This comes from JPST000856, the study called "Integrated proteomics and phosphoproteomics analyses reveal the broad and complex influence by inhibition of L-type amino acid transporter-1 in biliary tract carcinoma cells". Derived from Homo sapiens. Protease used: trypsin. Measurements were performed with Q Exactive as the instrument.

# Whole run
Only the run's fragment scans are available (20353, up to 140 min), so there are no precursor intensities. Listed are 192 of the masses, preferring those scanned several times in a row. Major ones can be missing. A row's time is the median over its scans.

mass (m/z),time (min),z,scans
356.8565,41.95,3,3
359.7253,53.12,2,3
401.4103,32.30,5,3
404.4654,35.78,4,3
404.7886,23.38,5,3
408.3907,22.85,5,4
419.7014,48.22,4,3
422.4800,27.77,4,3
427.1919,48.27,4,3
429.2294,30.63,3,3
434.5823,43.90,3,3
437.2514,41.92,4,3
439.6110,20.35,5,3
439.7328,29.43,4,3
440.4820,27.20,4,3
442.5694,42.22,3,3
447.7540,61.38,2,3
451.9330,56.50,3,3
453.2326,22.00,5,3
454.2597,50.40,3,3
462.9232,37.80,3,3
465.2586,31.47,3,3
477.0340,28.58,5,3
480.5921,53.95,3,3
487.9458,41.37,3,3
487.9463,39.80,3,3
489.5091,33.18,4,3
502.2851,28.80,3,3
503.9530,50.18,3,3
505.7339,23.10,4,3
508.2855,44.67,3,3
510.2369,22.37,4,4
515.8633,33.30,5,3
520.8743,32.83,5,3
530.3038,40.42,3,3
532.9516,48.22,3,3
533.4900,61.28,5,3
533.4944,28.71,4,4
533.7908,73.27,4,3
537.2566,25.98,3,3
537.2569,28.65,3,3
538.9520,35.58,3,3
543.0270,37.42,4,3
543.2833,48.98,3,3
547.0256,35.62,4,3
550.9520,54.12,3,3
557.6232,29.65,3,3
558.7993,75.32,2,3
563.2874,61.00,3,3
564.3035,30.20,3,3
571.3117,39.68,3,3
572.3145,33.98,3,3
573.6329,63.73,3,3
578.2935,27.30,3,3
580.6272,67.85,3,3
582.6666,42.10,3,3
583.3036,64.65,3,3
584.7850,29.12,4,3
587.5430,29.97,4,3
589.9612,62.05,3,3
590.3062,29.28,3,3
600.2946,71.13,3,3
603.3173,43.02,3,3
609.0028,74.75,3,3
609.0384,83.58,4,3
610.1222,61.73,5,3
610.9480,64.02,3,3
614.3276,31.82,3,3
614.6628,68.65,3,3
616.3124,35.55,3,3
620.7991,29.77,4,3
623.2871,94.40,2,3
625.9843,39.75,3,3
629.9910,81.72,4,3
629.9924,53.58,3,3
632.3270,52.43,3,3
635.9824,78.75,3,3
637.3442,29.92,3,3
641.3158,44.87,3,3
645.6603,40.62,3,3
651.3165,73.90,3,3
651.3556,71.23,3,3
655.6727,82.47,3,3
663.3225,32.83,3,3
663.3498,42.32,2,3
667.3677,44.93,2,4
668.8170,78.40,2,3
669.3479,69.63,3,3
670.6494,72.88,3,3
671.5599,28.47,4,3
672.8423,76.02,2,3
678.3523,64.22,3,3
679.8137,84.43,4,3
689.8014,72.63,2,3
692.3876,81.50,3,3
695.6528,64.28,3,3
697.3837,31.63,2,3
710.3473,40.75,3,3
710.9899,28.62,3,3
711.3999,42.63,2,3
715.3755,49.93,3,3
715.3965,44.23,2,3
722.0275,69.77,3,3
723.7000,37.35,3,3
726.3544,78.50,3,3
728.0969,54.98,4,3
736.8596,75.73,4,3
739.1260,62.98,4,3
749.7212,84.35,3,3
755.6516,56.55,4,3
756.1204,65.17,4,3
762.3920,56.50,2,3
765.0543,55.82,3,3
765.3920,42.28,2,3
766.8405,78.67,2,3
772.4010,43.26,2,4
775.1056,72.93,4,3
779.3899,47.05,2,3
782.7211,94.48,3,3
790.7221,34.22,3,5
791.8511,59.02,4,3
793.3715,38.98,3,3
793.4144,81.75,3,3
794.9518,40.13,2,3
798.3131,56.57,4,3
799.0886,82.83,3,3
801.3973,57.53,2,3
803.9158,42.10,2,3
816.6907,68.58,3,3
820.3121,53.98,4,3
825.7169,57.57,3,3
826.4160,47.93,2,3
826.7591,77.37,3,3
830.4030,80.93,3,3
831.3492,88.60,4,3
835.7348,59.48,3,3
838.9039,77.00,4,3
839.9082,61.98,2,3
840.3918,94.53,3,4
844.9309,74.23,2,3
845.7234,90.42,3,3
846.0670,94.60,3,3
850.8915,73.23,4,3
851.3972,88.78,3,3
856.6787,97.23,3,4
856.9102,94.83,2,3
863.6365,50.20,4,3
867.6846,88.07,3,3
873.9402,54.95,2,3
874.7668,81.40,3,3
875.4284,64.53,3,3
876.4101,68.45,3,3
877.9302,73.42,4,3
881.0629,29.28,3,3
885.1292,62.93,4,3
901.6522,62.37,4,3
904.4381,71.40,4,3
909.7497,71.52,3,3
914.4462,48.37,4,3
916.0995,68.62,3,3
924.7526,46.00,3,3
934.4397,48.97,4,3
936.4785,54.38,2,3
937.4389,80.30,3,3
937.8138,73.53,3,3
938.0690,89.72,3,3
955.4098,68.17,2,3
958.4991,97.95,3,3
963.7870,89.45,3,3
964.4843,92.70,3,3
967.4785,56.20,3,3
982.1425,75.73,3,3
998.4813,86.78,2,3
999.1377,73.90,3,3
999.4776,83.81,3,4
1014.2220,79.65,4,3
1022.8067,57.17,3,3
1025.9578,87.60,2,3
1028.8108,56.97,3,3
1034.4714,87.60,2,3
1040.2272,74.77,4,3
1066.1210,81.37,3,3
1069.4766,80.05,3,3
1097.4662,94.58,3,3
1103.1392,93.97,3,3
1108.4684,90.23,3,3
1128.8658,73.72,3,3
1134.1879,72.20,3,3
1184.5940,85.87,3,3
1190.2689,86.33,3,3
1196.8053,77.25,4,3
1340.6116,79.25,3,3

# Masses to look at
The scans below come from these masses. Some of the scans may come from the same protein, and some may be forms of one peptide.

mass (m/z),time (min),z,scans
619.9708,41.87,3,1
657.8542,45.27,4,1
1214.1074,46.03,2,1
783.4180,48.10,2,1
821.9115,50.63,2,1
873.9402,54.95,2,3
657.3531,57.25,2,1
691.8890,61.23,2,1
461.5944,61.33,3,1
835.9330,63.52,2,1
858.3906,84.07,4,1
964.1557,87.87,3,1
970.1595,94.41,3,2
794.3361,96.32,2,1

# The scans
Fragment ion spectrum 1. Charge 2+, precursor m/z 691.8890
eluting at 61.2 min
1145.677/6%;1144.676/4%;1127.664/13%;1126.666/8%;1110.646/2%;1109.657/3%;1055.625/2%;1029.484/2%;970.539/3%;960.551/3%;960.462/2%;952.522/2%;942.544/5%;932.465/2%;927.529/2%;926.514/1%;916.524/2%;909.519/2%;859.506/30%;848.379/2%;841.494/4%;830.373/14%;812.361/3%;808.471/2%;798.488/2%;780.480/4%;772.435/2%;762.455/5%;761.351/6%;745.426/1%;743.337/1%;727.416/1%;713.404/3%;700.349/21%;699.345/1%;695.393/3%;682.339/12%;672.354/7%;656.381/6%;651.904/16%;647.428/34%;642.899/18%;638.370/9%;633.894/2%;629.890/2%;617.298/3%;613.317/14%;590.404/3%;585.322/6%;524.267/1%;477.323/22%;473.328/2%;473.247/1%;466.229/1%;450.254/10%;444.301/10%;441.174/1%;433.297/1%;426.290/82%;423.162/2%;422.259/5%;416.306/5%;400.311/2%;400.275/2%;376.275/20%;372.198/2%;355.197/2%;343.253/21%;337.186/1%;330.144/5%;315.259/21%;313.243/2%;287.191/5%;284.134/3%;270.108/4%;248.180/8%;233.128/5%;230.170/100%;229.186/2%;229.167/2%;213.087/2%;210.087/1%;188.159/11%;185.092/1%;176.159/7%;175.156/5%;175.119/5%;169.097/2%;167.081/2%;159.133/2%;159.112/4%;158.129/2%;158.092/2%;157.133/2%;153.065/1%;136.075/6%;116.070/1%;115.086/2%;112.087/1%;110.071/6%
Marked peaks:
- 376.28: y1
- 477.32: y2
- 590.40: y3
- 647.43: y4
- 762.46: y5
- 859.51: y6
- 343.25: b1
- 524.27: b2
- 745.43: y5-NH3
- 841.49: y6-H2O
- 942.54: y7-H3PO4
- 426.29: b2-H3PO4
- 638.37: b4-H3PO4
- 695.39: b5-H3PO4
- 808.47: b6-H3PO4
- 909.52: b7-H3PO4
- 315.26: a1
- 642.90: prec-H3PO4²⁺
- 270.11: internal PDG
- 230.17: whole tag
Best hit: [+229.1629]-IT[+79.9663]PDGITK[+229.1629] [high]
From: Ubiquitin carboxyl-terminal hydrolase 10 (USP10, Q14694)

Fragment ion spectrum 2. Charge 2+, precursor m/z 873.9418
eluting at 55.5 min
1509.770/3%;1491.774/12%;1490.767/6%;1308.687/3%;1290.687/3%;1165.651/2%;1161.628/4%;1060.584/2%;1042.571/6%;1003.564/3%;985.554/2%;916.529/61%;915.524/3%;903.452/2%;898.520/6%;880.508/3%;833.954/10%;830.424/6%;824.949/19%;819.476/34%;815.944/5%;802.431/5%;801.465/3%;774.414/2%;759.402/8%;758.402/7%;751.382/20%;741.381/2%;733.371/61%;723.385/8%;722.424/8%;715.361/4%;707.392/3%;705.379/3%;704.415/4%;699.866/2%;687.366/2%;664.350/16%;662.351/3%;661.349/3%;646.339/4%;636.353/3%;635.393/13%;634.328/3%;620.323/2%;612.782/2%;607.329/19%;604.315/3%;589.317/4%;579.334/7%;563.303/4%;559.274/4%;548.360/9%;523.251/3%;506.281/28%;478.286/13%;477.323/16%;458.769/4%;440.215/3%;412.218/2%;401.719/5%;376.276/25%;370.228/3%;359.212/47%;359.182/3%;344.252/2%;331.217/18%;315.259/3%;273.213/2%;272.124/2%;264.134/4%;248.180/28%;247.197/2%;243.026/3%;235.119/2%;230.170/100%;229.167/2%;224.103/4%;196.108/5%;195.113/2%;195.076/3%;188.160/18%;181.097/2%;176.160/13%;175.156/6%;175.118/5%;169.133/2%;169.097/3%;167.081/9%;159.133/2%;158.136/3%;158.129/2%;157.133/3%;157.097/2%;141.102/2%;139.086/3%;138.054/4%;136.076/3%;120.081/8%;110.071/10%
Marked peaks:
- 376.28: y1
- 477.32: y2
- 548.36: y3
- 635.39: y4
- 722.42: y5
- 819.48: y6
- 916.53: y7
- 458.77: y7²⁺
- 359.21: b1
- 506.28: b2
- 607.33: b3
- 664.35: b4
- 704.42: y5-H2O
- 801.47: y6-H2O
- 898.52: y7-H2O
- 985.55: y8-H3PO4
- 1042.57: y9-H3PO4
- 1290.69: y11-H3PO4
- 589.32: b3-H2O
- 646.34: b4-H2O
- 733.37: b5-H3PO4
- 830.42: b6-H3PO4
- 331.22: a1
- 478.29: a2
- 579.33: a3
- 636.35: a4
- 824.95: prec-H3PO4²⁺
- 195.11: internal PP
- 272.12: internal PSS
- 440.22: internal PPSSA
- 120.08: Imm-F
- 230.17: whole tag
Best hit: [+229.1629]-EFTGS[+79.9663]PPSSATK[+229.1629] [high]
From: TBC1 domain family member 5 (TBC1D5, Q92609)

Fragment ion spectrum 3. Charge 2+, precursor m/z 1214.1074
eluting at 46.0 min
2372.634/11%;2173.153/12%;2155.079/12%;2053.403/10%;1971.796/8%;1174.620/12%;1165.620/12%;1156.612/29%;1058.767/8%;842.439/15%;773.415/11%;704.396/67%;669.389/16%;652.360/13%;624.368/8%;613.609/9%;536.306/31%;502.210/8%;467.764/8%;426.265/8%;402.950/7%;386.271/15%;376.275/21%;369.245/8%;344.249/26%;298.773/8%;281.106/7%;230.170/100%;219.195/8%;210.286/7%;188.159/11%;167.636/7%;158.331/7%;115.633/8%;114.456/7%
Marked peaks:
- 376.28: y1
- 536.31: y2
- 704.40: y4
- 386.27: b1
- 669.39: b4
- 773.42: y5-H3PO4
- 426.27: b2-NH3
- 652.36: b4-NH3
- 230.17: whole tag
Best hit: [+229.1629]-RGPEVTSQGVQTSS[+79.9663]PAC[+57.0215]K[+229.1629] [medium]
From: Ataxin-2 (ATXN2, Q99700), if the peptide is right

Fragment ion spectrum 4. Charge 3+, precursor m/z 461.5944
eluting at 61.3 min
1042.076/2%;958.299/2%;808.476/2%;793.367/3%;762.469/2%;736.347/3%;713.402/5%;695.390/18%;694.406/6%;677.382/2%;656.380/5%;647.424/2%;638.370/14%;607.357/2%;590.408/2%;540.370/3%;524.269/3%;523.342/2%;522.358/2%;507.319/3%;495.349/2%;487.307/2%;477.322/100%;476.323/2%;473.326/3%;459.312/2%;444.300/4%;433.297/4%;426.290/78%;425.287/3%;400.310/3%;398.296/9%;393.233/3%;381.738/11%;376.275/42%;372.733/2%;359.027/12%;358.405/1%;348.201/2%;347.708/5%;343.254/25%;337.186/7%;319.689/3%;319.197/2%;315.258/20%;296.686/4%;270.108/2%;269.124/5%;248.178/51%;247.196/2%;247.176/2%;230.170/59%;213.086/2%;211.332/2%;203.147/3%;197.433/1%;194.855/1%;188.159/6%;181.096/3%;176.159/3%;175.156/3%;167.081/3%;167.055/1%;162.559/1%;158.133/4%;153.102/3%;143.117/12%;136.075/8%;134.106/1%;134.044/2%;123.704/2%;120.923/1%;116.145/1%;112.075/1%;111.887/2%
Same neutral mass as scan 1, at another charge and at about the same time. The peaks in common include scan 1's b1, b2, y1, y2, y3 and y4.
Marked peaks:
- 376.28: y1
- 477.32: y2
- 590.41: y3
- 647.42: y4
- 343.25: b1
- 524.27: b2
- 736.35: b4
- 793.37: b5
- 459.31: y2-H2O
- 426.29: b2-H3PO4
- 523.34: b3-H3PO4
- 638.37: b4-H3PO4
- 695.39: b5-H3PO4
- 808.48: b6-H3PO4
- 315.26: a1
- 213.09: internal PD
- 270.11: internal PDG
- 230.17: whole tag
Best hit: [+229.1629]-IT[+79.9663]PDGITK[+229.1629] [high]
From: Ubiquitin carboxyl-terminal hydrolase 10 (USP10, Q14694)

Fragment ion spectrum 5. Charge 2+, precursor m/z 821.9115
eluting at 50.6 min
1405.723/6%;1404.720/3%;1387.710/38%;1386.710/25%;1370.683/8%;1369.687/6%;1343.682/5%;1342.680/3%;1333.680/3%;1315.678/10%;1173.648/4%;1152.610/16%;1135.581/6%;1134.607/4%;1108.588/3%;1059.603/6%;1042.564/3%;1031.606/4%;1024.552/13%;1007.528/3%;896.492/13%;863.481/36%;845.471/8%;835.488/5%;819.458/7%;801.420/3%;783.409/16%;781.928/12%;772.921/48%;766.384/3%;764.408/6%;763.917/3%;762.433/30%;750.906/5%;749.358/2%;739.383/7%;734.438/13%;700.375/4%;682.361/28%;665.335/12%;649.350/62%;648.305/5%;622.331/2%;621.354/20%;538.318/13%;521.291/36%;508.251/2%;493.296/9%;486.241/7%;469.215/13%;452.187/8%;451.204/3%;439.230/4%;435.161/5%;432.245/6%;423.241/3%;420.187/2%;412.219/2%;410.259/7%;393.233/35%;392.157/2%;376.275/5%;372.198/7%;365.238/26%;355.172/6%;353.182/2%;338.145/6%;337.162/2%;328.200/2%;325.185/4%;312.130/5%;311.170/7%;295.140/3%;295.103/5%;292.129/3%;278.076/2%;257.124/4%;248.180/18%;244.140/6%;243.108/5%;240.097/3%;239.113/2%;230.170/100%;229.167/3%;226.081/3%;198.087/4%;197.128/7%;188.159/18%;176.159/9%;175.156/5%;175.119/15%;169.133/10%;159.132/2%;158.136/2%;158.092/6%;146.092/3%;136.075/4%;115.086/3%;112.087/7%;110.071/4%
Marked peaks:
- 175.12: y1
- 393.23: b1
- 521.29: b2
- 649.35: b3
- 762.43: b4
- 863.48: b5
- 1059.60: b7
- 1173.65: b8
- 158.09: y1-NH3
- 244.14: y2-H3PO4
- 372.20: y3-H3PO4
- 486.24: y4-H3PO4
- 682.36: y6-H3PO4
- 783.41: y7-H3PO4
- 896.49: y8-H3PO4
- 1024.55: y9-H3PO4
- 1152.61: y10-H3PO4
- 845.47: b5-H2O
- 365.24: a1
- 493.30: a2
- 621.35: a3
- 734.44: a4
- 835.49: a5
- 1031.61: a7
- 772.92: prec-H3PO4²⁺
- 169.13: internal PV-CO
- 197.13: internal PV
- 243.11: internal NQ
- 257.12: internal QQ
- 311.17: internal PVN
- 412.22: internal TPVN
- 439.23: internal PVNQ
- 112.09: Imm-R-NH3
- 136.08: Imm-Y
- 230.17: whole tag
Best hit: [+229.1629]-YQQITPVNQS[+79.9663]R [high]
From: Mitogen-activated protein kinase kinase kinase 20 (MAP3K20, Q9NYL2)

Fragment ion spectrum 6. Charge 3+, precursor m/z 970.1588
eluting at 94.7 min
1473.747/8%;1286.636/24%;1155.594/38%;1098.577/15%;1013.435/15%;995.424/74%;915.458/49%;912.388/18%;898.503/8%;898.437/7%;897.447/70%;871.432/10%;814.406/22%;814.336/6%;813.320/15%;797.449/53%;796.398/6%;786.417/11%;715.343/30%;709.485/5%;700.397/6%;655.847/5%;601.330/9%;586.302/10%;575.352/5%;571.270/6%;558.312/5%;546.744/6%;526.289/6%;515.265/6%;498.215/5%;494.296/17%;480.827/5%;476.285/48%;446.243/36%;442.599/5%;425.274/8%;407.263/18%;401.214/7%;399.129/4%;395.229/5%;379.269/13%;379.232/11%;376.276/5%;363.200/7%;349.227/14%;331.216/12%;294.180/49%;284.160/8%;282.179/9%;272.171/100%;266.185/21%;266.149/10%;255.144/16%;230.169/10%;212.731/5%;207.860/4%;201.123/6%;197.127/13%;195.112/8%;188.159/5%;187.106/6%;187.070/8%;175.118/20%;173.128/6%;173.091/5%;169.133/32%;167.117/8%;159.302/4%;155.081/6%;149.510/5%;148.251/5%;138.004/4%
Marked peaks:
- 175.12: y1
- 272.17: y2
- 401.21: y3
- 601.33: y5
- 700.40: y6
- 797.45: y7
- 898.50: y8
- 1098.58: y10
- 1155.59: y11
- 331.22: b1
- 446.24: b2
- 255.14: y2-NH3
- 515.27: b3-H2O
- 586.30: b4-H2O
- 715.34: b5-H2O
- 814.41: b6-H2O
- 915.46: b7-H2O
- 266.15: internal PVS-H2O
- 284.16: internal PVS
- 294.18: internal PPV
- 395.23: internal VTPP
- 407.26: internal PPVL
- 526.29: internal PVSIE
- 230.17: whole tag
Best hit: [+229.1629]-TN[+0.9840]SAEVTPPVLS[+79.9663]VM[+15.9949]GEATPVSIEPR with an M+1 precursor [fairly high]
From: Mitotic deacetylase-associated SANT domain protein (MIDEAS, Q6PJG2)

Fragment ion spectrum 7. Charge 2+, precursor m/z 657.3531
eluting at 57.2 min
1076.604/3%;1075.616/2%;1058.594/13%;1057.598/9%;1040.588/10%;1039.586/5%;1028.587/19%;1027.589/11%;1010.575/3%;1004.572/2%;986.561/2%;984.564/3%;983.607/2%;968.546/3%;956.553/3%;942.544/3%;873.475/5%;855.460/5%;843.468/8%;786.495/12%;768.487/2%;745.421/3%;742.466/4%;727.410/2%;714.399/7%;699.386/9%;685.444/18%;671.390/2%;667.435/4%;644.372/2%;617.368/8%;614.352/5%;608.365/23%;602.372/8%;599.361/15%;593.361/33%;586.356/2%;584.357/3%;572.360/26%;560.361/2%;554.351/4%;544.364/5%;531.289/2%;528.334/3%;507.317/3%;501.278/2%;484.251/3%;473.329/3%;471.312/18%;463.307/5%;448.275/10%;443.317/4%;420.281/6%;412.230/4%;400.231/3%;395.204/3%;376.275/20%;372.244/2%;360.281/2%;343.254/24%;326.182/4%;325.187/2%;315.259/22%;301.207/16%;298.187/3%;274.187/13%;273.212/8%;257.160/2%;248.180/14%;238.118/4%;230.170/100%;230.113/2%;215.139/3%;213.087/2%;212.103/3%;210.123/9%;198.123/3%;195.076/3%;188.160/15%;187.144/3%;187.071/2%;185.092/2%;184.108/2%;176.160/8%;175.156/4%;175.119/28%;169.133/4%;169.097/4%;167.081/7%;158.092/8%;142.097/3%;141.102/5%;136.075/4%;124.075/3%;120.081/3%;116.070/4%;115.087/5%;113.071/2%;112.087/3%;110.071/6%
Marked peaks:
- 175.12: y1
- 274.19: y2
- 343.25: b1
- 471.31: b2
- 572.36: b3
- 685.44: b4
- 786.50: b5
- 158.09: y1-NH3
- 257.16: y2-NH3
- 531.29: y5-H3PO4
- 644.37: y6-H3PO4
- 745.42: y7-H3PO4
- 873.48: y8-H3PO4
- 554.35: b3-H2O
- 667.44: b4-H2O
- 768.49: b5-H2O
- 942.54: b7-H3PO4
- 315.26: a1
- 443.32: a2
- 544.36: a3
- 608.37: prec-H3PO4²⁺
- 112.09: Imm-R-NH3
- 230.17: whole tag
Best hit: [+229.1629]-IQTLTSS[+79.9663]VR [medium] / [+229.1629]-IQTLTS[+79.9663]SVR [very low]
From: NADPH--cytochrome P450 reductase (POR, P16435)

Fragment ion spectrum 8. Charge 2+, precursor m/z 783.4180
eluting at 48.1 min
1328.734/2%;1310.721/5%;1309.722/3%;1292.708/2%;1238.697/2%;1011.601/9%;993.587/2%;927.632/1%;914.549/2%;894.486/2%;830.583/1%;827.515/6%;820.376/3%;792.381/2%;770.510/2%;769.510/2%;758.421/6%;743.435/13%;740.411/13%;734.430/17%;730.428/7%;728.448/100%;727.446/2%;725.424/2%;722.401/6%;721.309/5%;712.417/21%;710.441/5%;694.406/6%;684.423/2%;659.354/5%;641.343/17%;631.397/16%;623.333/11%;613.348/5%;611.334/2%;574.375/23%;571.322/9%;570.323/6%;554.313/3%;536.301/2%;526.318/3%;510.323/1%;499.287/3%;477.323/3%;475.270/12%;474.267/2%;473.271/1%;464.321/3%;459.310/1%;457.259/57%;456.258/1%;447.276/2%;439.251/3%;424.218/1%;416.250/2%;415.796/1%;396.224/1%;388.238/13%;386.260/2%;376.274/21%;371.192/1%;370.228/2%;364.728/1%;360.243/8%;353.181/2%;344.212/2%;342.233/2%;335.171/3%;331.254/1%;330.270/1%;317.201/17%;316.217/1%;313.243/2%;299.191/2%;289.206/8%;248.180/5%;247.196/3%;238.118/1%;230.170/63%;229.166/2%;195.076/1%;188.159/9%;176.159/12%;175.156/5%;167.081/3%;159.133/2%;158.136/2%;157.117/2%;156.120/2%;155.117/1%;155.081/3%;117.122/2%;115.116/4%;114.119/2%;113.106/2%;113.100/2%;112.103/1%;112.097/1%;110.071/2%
Marked peaks: none
Best hit: no peptide assigned

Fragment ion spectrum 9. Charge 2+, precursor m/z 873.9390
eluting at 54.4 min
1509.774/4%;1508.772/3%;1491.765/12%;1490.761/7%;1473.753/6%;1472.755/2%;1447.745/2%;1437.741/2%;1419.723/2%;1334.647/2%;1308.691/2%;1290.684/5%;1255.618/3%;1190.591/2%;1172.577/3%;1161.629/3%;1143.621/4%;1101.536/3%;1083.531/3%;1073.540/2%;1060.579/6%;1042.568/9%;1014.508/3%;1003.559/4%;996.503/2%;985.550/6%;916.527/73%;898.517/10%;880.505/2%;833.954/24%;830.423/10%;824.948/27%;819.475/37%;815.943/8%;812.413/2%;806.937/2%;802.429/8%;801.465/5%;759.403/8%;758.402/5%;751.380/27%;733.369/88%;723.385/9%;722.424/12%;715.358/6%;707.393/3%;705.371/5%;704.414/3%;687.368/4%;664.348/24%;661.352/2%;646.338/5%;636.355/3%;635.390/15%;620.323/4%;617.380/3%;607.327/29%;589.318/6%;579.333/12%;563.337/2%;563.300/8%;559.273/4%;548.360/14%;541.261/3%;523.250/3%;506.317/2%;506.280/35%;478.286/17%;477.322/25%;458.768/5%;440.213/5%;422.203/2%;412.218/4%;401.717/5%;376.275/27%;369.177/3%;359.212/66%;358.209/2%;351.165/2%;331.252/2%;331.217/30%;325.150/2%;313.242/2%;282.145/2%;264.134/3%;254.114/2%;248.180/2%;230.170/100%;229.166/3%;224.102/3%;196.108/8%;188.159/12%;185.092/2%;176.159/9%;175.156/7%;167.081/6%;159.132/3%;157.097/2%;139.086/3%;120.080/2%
Same precursor as scan 2. Recurring here: that scan's y1, y2, y3, y4, y5, y6, y7 and y7²⁺.
Marked peaks:
- 376.28: y1
- 477.32: y2
- 548.36: y3
- 635.39: y4
- 722.42: y5
- 819.48: y6
- 916.53: y7
- 458.77: y7²⁺
- 1083.53: y8
- 359.21: b1
- 506.28: b2
- 607.33: b3
- 664.35: b4
- 617.38: y4-H2O
- 704.41: y5-H2O
- 801.47: y6-H2O
- 898.52: y7-H2O
- 985.55: y8-H3PO4
- 1042.57: y9-H3PO4
- 1143.62: y10-H3PO4
- 1290.68: y11-H3PO4
- 589.32: b3-H2O
- 646.34: b4-H2O
- 733.37: b5-H3PO4
- 830.42: b6-H3PO4
- 1014.51: b8-H3PO4
- 1101.54: b9-H3PO4
- 1172.58: b10-H3PO4
- 331.22: a1
- 478.29: a2
- 579.33: a3
- 636.36: a4
- 824.95: prec-H3PO4²⁺
- 157.10: internal PS-CO
- 167.08: internal PS-H2O
- 185.09: internal PS
- 264.13: internal PPS-H2O
- 282.15: internal PPS
- 369.18: internal PPSS
- 440.21: internal PPSSA
- 541.26: internal PPSSAT
- 120.08: Imm-F
- 230.17: whole tag
Best hit: [+229.1629]-EFTGS[+79.9663]PPSSATK[+229.1629] [high]
From: TBC1 domain family member 5 (TBC1D5, Q92609)

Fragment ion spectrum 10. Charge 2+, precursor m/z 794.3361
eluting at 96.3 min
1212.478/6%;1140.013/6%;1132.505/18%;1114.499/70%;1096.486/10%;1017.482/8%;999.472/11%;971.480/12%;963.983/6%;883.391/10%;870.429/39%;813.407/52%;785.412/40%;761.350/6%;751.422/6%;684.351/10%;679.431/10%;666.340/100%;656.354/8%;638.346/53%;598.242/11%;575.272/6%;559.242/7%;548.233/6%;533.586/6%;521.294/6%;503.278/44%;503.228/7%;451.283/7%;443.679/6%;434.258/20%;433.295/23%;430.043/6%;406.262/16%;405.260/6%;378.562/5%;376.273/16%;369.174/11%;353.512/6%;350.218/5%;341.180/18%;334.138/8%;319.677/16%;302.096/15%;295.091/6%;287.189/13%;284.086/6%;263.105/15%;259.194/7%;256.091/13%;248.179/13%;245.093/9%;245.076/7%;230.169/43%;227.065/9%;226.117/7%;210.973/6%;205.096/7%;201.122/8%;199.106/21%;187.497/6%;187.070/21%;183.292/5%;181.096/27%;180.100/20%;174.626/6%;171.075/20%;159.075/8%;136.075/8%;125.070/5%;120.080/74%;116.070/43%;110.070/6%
Marked peaks:
- 116.07: y1
- 263.11: y2
- 287.19: b1
- 434.26: b2
- 1212.48: b8
- 199.11: y2-CH4SO
- 245.09: y2-H2O
- 503.28: b3-H3PO4
- 666.34: b4-H3PO4
- 813.41: b5-H3PO4
- 870.43: b6-H3PO4
- 999.47: b7-H3PO4
- 1114.50: b8-H3PO4
- 259.19: a1
- 406.26: a2
- 159.08: internal GE-CO
- 187.07: internal GE
- 205.10: internal FG
- 227.07: internal ED-H2O
- 245.08: internal ED
- 284.09: internal GED-H2O
- 302.10: internal GED
- 334.14: internal FGE
- 120.08: Imm-F
- 136.08: Imm-Y
- 230.17: whole tag
Best hit: [+229.1629]-GFS[+79.9663]YFGEDLM[+15.9949]P [high]
From: Protein kinase C epsilon type (PRKCE, Q02156)

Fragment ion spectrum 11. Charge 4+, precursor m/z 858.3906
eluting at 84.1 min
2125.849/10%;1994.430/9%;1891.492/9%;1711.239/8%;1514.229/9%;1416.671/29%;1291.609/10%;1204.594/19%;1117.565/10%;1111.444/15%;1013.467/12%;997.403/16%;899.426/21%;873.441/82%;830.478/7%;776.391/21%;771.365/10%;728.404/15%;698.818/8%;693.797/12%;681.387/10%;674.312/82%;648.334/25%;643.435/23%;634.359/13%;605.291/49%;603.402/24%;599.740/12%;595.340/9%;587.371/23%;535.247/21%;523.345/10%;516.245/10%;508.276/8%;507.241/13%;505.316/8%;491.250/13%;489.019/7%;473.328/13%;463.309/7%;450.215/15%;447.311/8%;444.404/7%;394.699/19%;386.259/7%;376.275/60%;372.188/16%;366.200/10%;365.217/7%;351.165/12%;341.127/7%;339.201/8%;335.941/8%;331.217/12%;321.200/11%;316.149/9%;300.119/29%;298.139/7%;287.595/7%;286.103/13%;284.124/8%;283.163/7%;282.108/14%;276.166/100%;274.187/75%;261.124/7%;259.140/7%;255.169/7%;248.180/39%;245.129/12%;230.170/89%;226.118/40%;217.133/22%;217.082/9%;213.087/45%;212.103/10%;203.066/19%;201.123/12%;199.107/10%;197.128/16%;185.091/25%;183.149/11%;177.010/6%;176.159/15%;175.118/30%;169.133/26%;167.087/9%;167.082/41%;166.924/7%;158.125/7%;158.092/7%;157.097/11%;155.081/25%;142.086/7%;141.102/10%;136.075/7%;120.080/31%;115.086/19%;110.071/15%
Marked peaks:
- 175.12: y1
- 276.17: y2
- 535.25: y5
- 648.33: y6
- 776.39: y8
- 873.44: y9
- 1117.57: y11
- 1204.59: y12
- 1416.67: y14
- 331.22: b1
- 491.25: b2
- 605.29: b3
- 997.40: b6
- 1111.44: b7
- 158.09: y1-NH3
- 259.14: y2-NH3
- 674.31: b4-H3PO4
- 771.37: b5-H3PO4
- 899.43: b6-H3PO4
- 1013.47: b7-H3PO4
- 226.12: internal PGA
- 282.11: internal PDS-H2O
- 298.14: internal SDI-H2O
- 300.12: internal PDS
- 316.15: internal SDI
- 339.20: internal PGAL
- 120.08: Imm-F
- 230.17: whole tag
Best hit: [+229.1629]-TC[+57.0215]NS[+79.9663]PQNSTDSVSDIVPDSPFPGALGSDTR [high]
From: Ubiquitin carboxyl-terminal hydrolase 10 (USP10, Q14694)

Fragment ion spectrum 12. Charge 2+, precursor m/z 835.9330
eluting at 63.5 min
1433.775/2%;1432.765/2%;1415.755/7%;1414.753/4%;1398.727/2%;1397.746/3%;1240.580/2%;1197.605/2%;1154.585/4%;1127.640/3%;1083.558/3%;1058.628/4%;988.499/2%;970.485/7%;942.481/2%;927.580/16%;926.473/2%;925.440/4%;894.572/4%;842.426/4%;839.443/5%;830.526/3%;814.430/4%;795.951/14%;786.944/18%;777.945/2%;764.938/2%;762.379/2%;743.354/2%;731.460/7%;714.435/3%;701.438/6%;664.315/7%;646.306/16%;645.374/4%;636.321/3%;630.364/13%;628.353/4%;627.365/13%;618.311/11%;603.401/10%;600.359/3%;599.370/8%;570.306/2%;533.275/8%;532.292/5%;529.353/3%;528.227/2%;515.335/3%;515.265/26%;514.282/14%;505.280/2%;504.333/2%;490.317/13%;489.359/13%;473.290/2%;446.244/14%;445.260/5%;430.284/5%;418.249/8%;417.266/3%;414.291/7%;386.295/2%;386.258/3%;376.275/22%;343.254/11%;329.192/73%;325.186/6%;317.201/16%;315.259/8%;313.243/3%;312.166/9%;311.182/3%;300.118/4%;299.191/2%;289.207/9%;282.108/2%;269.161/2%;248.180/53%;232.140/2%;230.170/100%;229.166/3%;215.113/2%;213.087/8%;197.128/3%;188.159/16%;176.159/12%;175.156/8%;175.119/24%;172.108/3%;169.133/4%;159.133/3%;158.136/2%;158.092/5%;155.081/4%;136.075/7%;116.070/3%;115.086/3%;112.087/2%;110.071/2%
Marked peaks:
- 376.28: y1
- 490.32: y2
- 603.40: y3
- 731.46: y4
- 830.53: y5
- 927.58: y6
- 1058.63: y7
- 317.20: b1
- 446.24: b2
- 473.29: y2-NH3
- 714.44: y4-NH3
- 1127.64: y8-H3PO4
- 515.27: b3-H3PO4
- 646.31: b4-H3PO4
- 743.35: b5-H3PO4
- 842.43: b6-H3PO4
- 970.49: b7-H3PO4
- 1083.56: b8-H3PO4
- 1197.61: b9-H3PO4
- 289.21: a1
- 418.25: a2
- 786.94: prec-H3PO4²⁺
- 325.19: internal PVQ
- 230.17: whole tag
Best hit: [+229.1629]-SES[+79.9663]MPVQLNK[+229.1629] [high]
From: TBC1 domain family member 5 (TBC1D5, Q92609)

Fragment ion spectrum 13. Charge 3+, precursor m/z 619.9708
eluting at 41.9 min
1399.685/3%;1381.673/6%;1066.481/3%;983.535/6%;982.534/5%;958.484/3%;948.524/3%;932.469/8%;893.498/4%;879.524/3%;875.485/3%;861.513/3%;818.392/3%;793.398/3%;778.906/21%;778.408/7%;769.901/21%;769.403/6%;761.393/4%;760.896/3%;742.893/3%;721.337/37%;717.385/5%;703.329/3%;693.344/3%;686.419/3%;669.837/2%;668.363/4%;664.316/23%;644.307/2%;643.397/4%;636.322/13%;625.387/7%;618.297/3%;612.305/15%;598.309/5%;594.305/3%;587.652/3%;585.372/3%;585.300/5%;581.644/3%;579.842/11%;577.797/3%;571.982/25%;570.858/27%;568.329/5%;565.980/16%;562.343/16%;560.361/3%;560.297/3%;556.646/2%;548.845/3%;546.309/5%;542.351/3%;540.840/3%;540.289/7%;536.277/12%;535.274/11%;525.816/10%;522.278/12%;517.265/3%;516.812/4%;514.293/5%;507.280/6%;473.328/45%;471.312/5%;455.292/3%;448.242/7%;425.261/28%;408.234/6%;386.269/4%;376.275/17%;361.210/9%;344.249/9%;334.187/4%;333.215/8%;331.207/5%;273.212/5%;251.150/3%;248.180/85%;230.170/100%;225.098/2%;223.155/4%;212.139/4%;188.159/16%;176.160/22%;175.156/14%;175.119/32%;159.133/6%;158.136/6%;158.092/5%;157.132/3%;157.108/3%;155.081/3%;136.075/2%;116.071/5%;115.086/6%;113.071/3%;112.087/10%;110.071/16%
Marked peaks:
- 376.28: y1
- 473.33: y2
- 361.21: b1
- 448.24: b2
- 535.27: b3
- 664.32: b4
- 721.34: b5
- 818.39: b6
- 536.28: b8²⁺
- 542.35: y3-H3PO4
- 517.27: b3-H2O
- 703.33: b5-H2O
- 644.31: b10-H3PO4²⁺
- 333.22: a1
- 507.28: a3
- 636.32: a4
- 693.34: a5
- 112.09: Imm-R-NH3
- 230.17: whole tag
Best hit: [+229.1629]-MSSEGPPRM[+15.9949]S[+79.9663]PK[+229.1629] [high]
From: Ataxin-2 (ATXN2, Q99700)

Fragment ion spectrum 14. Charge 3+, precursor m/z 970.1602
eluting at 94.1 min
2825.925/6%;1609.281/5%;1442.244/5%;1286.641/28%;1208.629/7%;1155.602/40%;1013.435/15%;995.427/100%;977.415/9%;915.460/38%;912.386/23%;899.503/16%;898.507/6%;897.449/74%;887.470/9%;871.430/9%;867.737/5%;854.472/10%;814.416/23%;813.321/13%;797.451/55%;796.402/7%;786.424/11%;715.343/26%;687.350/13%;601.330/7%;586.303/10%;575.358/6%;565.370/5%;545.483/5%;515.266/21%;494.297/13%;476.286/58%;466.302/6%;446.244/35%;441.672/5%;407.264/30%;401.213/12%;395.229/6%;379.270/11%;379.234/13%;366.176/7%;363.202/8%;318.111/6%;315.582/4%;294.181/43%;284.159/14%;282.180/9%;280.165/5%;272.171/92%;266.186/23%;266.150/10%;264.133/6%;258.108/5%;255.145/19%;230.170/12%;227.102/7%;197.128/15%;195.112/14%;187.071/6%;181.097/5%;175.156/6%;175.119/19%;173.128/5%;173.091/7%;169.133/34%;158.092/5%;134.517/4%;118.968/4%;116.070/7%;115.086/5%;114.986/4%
Marked peaks:
- 175.12: y1
- 272.17: y2
- 401.21: y3
- 601.33: y5
- 797.45: y7
- 1155.60: y11
- 446.24: b2
- 158.09: y1-NH3
- 255.15: y2-NH3
- 515.27: b3-H2O
- 586.30: b4-H2O
- 715.34: b5-H2O
- 814.42: b6-H2O
- 915.46: b7-H2O
- 1208.63: b10-H2O
- 258.11: internal GEA
- 266.15: internal PVS-H2O
- 284.16: internal PVS
- 294.18: internal PPV
- 395.23: internal VTPP
- 407.26: internal PPVL
- 230.17: whole tag
Best hit: [+229.1629]-TN[+0.9840]SAEVTPPVLS[+79.9663]VM[+15.9949]GEATPVSIEPR with an M+1 precursor [fairly high]
From: Mitotic deacetylase-associated SANT domain protein (MIDEAS, Q6PJG2)

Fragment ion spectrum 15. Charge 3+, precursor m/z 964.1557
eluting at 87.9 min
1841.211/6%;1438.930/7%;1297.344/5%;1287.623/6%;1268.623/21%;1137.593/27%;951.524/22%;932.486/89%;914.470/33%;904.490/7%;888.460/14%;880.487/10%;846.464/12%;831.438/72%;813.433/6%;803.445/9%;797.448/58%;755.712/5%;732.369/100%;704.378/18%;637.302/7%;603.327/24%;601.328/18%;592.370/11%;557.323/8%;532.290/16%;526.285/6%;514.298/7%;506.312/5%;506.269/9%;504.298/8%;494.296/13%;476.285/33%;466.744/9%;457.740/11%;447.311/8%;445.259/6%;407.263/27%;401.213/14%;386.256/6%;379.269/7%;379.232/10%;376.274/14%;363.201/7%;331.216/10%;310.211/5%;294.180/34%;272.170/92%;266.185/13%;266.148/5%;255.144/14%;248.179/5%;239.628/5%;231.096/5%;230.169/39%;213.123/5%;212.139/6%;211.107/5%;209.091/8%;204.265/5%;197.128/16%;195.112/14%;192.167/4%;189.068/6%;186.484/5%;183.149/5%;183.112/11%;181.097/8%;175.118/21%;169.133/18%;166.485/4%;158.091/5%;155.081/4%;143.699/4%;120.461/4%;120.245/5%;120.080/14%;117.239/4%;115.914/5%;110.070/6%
Marked peaks:
- 175.12: y1
- 272.17: y2
- 401.21: y3
- 514.30: y4
- 601.33: y5
- 797.45: y7
- 331.22: b1
- 445.26: b2
- 532.29: b3
- 603.33: b4
- 732.37: b5
- 831.44: b6
- 932.49: b7
- 158.09: y1-NH3
- 255.14: y2-NH3
- 880.49: y8-H3PO4
- 951.52: y9-H3PO4
- 1137.59: y11-H3PO4
- 1268.62: y12-H3PO4
- 813.43: b6-H2O
- 914.47: b7-H2O
- 504.30: a3
- 704.38: a5
- 803.45: a6
- 904.49: a7
- 169.13: internal PV-CO
- 189.07: internal MG
- 195.11: internal PP
- 197.13: internal PV
- 294.18: internal PPV
- 310.21: internal PVL
- 407.26: internal PPVL
- 494.30: internal PPVLS
- 526.29: internal PVSIE
- 230.17: whole tag
Best hit: [+229.1629]-TNSAEVTPPVLSVMGEAT[+79.9663]PVSIEPR [high]
From: Mitotic deacetylase-associated SANT domain protein (MIDEAS, Q6PJG2)

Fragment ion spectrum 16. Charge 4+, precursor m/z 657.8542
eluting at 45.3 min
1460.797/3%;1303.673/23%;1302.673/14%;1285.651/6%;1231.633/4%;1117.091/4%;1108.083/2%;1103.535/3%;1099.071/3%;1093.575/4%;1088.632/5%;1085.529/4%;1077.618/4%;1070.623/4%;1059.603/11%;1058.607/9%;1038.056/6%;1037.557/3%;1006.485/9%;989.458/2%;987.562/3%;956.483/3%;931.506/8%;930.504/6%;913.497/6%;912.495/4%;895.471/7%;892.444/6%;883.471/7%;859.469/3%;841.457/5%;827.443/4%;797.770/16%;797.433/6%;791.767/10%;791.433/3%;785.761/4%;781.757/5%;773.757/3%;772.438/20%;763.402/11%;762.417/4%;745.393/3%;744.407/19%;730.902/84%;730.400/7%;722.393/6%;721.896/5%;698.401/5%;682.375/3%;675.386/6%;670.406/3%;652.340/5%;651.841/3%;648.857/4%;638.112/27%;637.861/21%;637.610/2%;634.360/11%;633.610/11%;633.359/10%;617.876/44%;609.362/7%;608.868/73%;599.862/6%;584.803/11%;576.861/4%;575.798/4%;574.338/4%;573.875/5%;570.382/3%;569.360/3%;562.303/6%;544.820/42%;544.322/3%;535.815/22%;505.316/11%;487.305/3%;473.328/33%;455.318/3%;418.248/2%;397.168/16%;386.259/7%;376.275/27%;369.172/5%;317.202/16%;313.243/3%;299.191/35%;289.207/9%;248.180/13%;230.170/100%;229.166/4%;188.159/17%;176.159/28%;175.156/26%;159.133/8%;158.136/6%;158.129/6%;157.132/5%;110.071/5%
Marked peaks:
- 376.28: y1
- 505.32: y2
- 634.36: y3
- 763.40: y4
- 892.44: y5
- 1006.49: y6
- 682.38: y7²⁺
- 1460.80: y8
- 730.90: y8²⁺
- 397.17: b1
- 584.80: b6²⁺
- 487.31: y2-H2O
- 745.39: y4-H2O
- 989.46: y6-NH3
- 721.90: y8-H2O²⁺
- 722.39: y8-NH3²⁺
- 1070.62: b6-H3PO4
- 535.82: b6-H3PO4²⁺
- 575.80: b6-H2O²⁺
- 369.17: a1
- 633.36: prec-H3PO4⁴⁺
- 569.36: internal PK[+229.1629]N
- 574.34: internal K[+229.1629]TD
- 675.39: internal TK[+229.1629]TD
- 698.40: internal PK[+229.1629]NE
- 772.44: internal PTK[+229.1629]TD
- 827.44: internal PK[+229.1629]NEE
- 956.48: internal PK[+229.1629]NEEE
- 230.17: whole tag
- 633.61: prec-H3PO4⁴⁺ M+1
Best hit: [+229.1629]-S[+79.9663]PTK[+229.1629]TDPK[+229.1629]NEEEEK[+229.1629] [fairly high]
From: DBIRD complex subunit ZNF326 (ZNF326, Q5BKZ1)

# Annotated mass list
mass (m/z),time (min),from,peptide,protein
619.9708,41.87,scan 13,[+229.1629]-MSSEGPPRM[+15.9949]S[+79.9663]PK[+229.1629],ATXN2
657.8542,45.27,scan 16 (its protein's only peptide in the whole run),[+229.1629]-S[+79.9663]PTK[+229.1629]TDPK[+229.1629]NEEEEK[+229.1629],ZNF326 (rests on one peptide)
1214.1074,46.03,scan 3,[+229.1629]-RGPEVTSQGVQTSS[+79.9663]PAC[+57.0215]K[+229.1629] (uncertain),"ATXN2, if the peptide is right"
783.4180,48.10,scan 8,unassigned,-
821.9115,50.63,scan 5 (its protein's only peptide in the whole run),[+229.1629]-YQQITPVNQS[+79.9663]R,MAP3K20 (rests on one peptide)
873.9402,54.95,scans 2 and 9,[+229.1629]-EFTGS[+79.9663]PPSSATK[+229.1629],TBC1D5
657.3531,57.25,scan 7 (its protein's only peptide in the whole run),[+229.1629]-IQTLTSS[+79.9663]VR (site uncertain),POR (rests on one peptide)
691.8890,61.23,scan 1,[+229.1629]-IT[+79.9663]PDGITK[+229.1629],USP10
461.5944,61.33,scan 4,[+229.1629]-IT[+79.9663]PDGITK[+229.1629],USP10
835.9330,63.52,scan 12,[+229.1629]-SES[+79.9663]MPVQLNK[+229.1629],TBC1D5
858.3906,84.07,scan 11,[+229.1629]-TC[+57.0215]NS[+79.9663]PQNSTDSVSDIVPDSPFPGALGSDTR,USP10
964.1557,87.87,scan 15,[+229.1629]-TNSAEVTPPVLSVMGEAT[+79.9663]PVSIEPR,MIDEAS
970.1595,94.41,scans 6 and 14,[+229.1629]-TN[+0.9840]SAEVTPPVLS[+79.9663]VM[+15.9949]GEATPVSIEPR with an M+1 precursor,MIDEAS
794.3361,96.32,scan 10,[+229.1629]-GFS[+79.9663]YFGEDLM[+15.9949]P,PRKCE

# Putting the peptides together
- Scans 1, 4 and 11: 2 peptides of Ubiquitin carboxyl-terminal hydrolase 10 (USP10, Q14694). These scans cover residues 99-106 and 208-237 of its 798 residues.
- Scans 2, 9 and 12: 2 peptides of TBC1 domain family member 5 (TBC1D5, Q92609). These scans cover residues 520-529 and 550-561 of its 795 residues.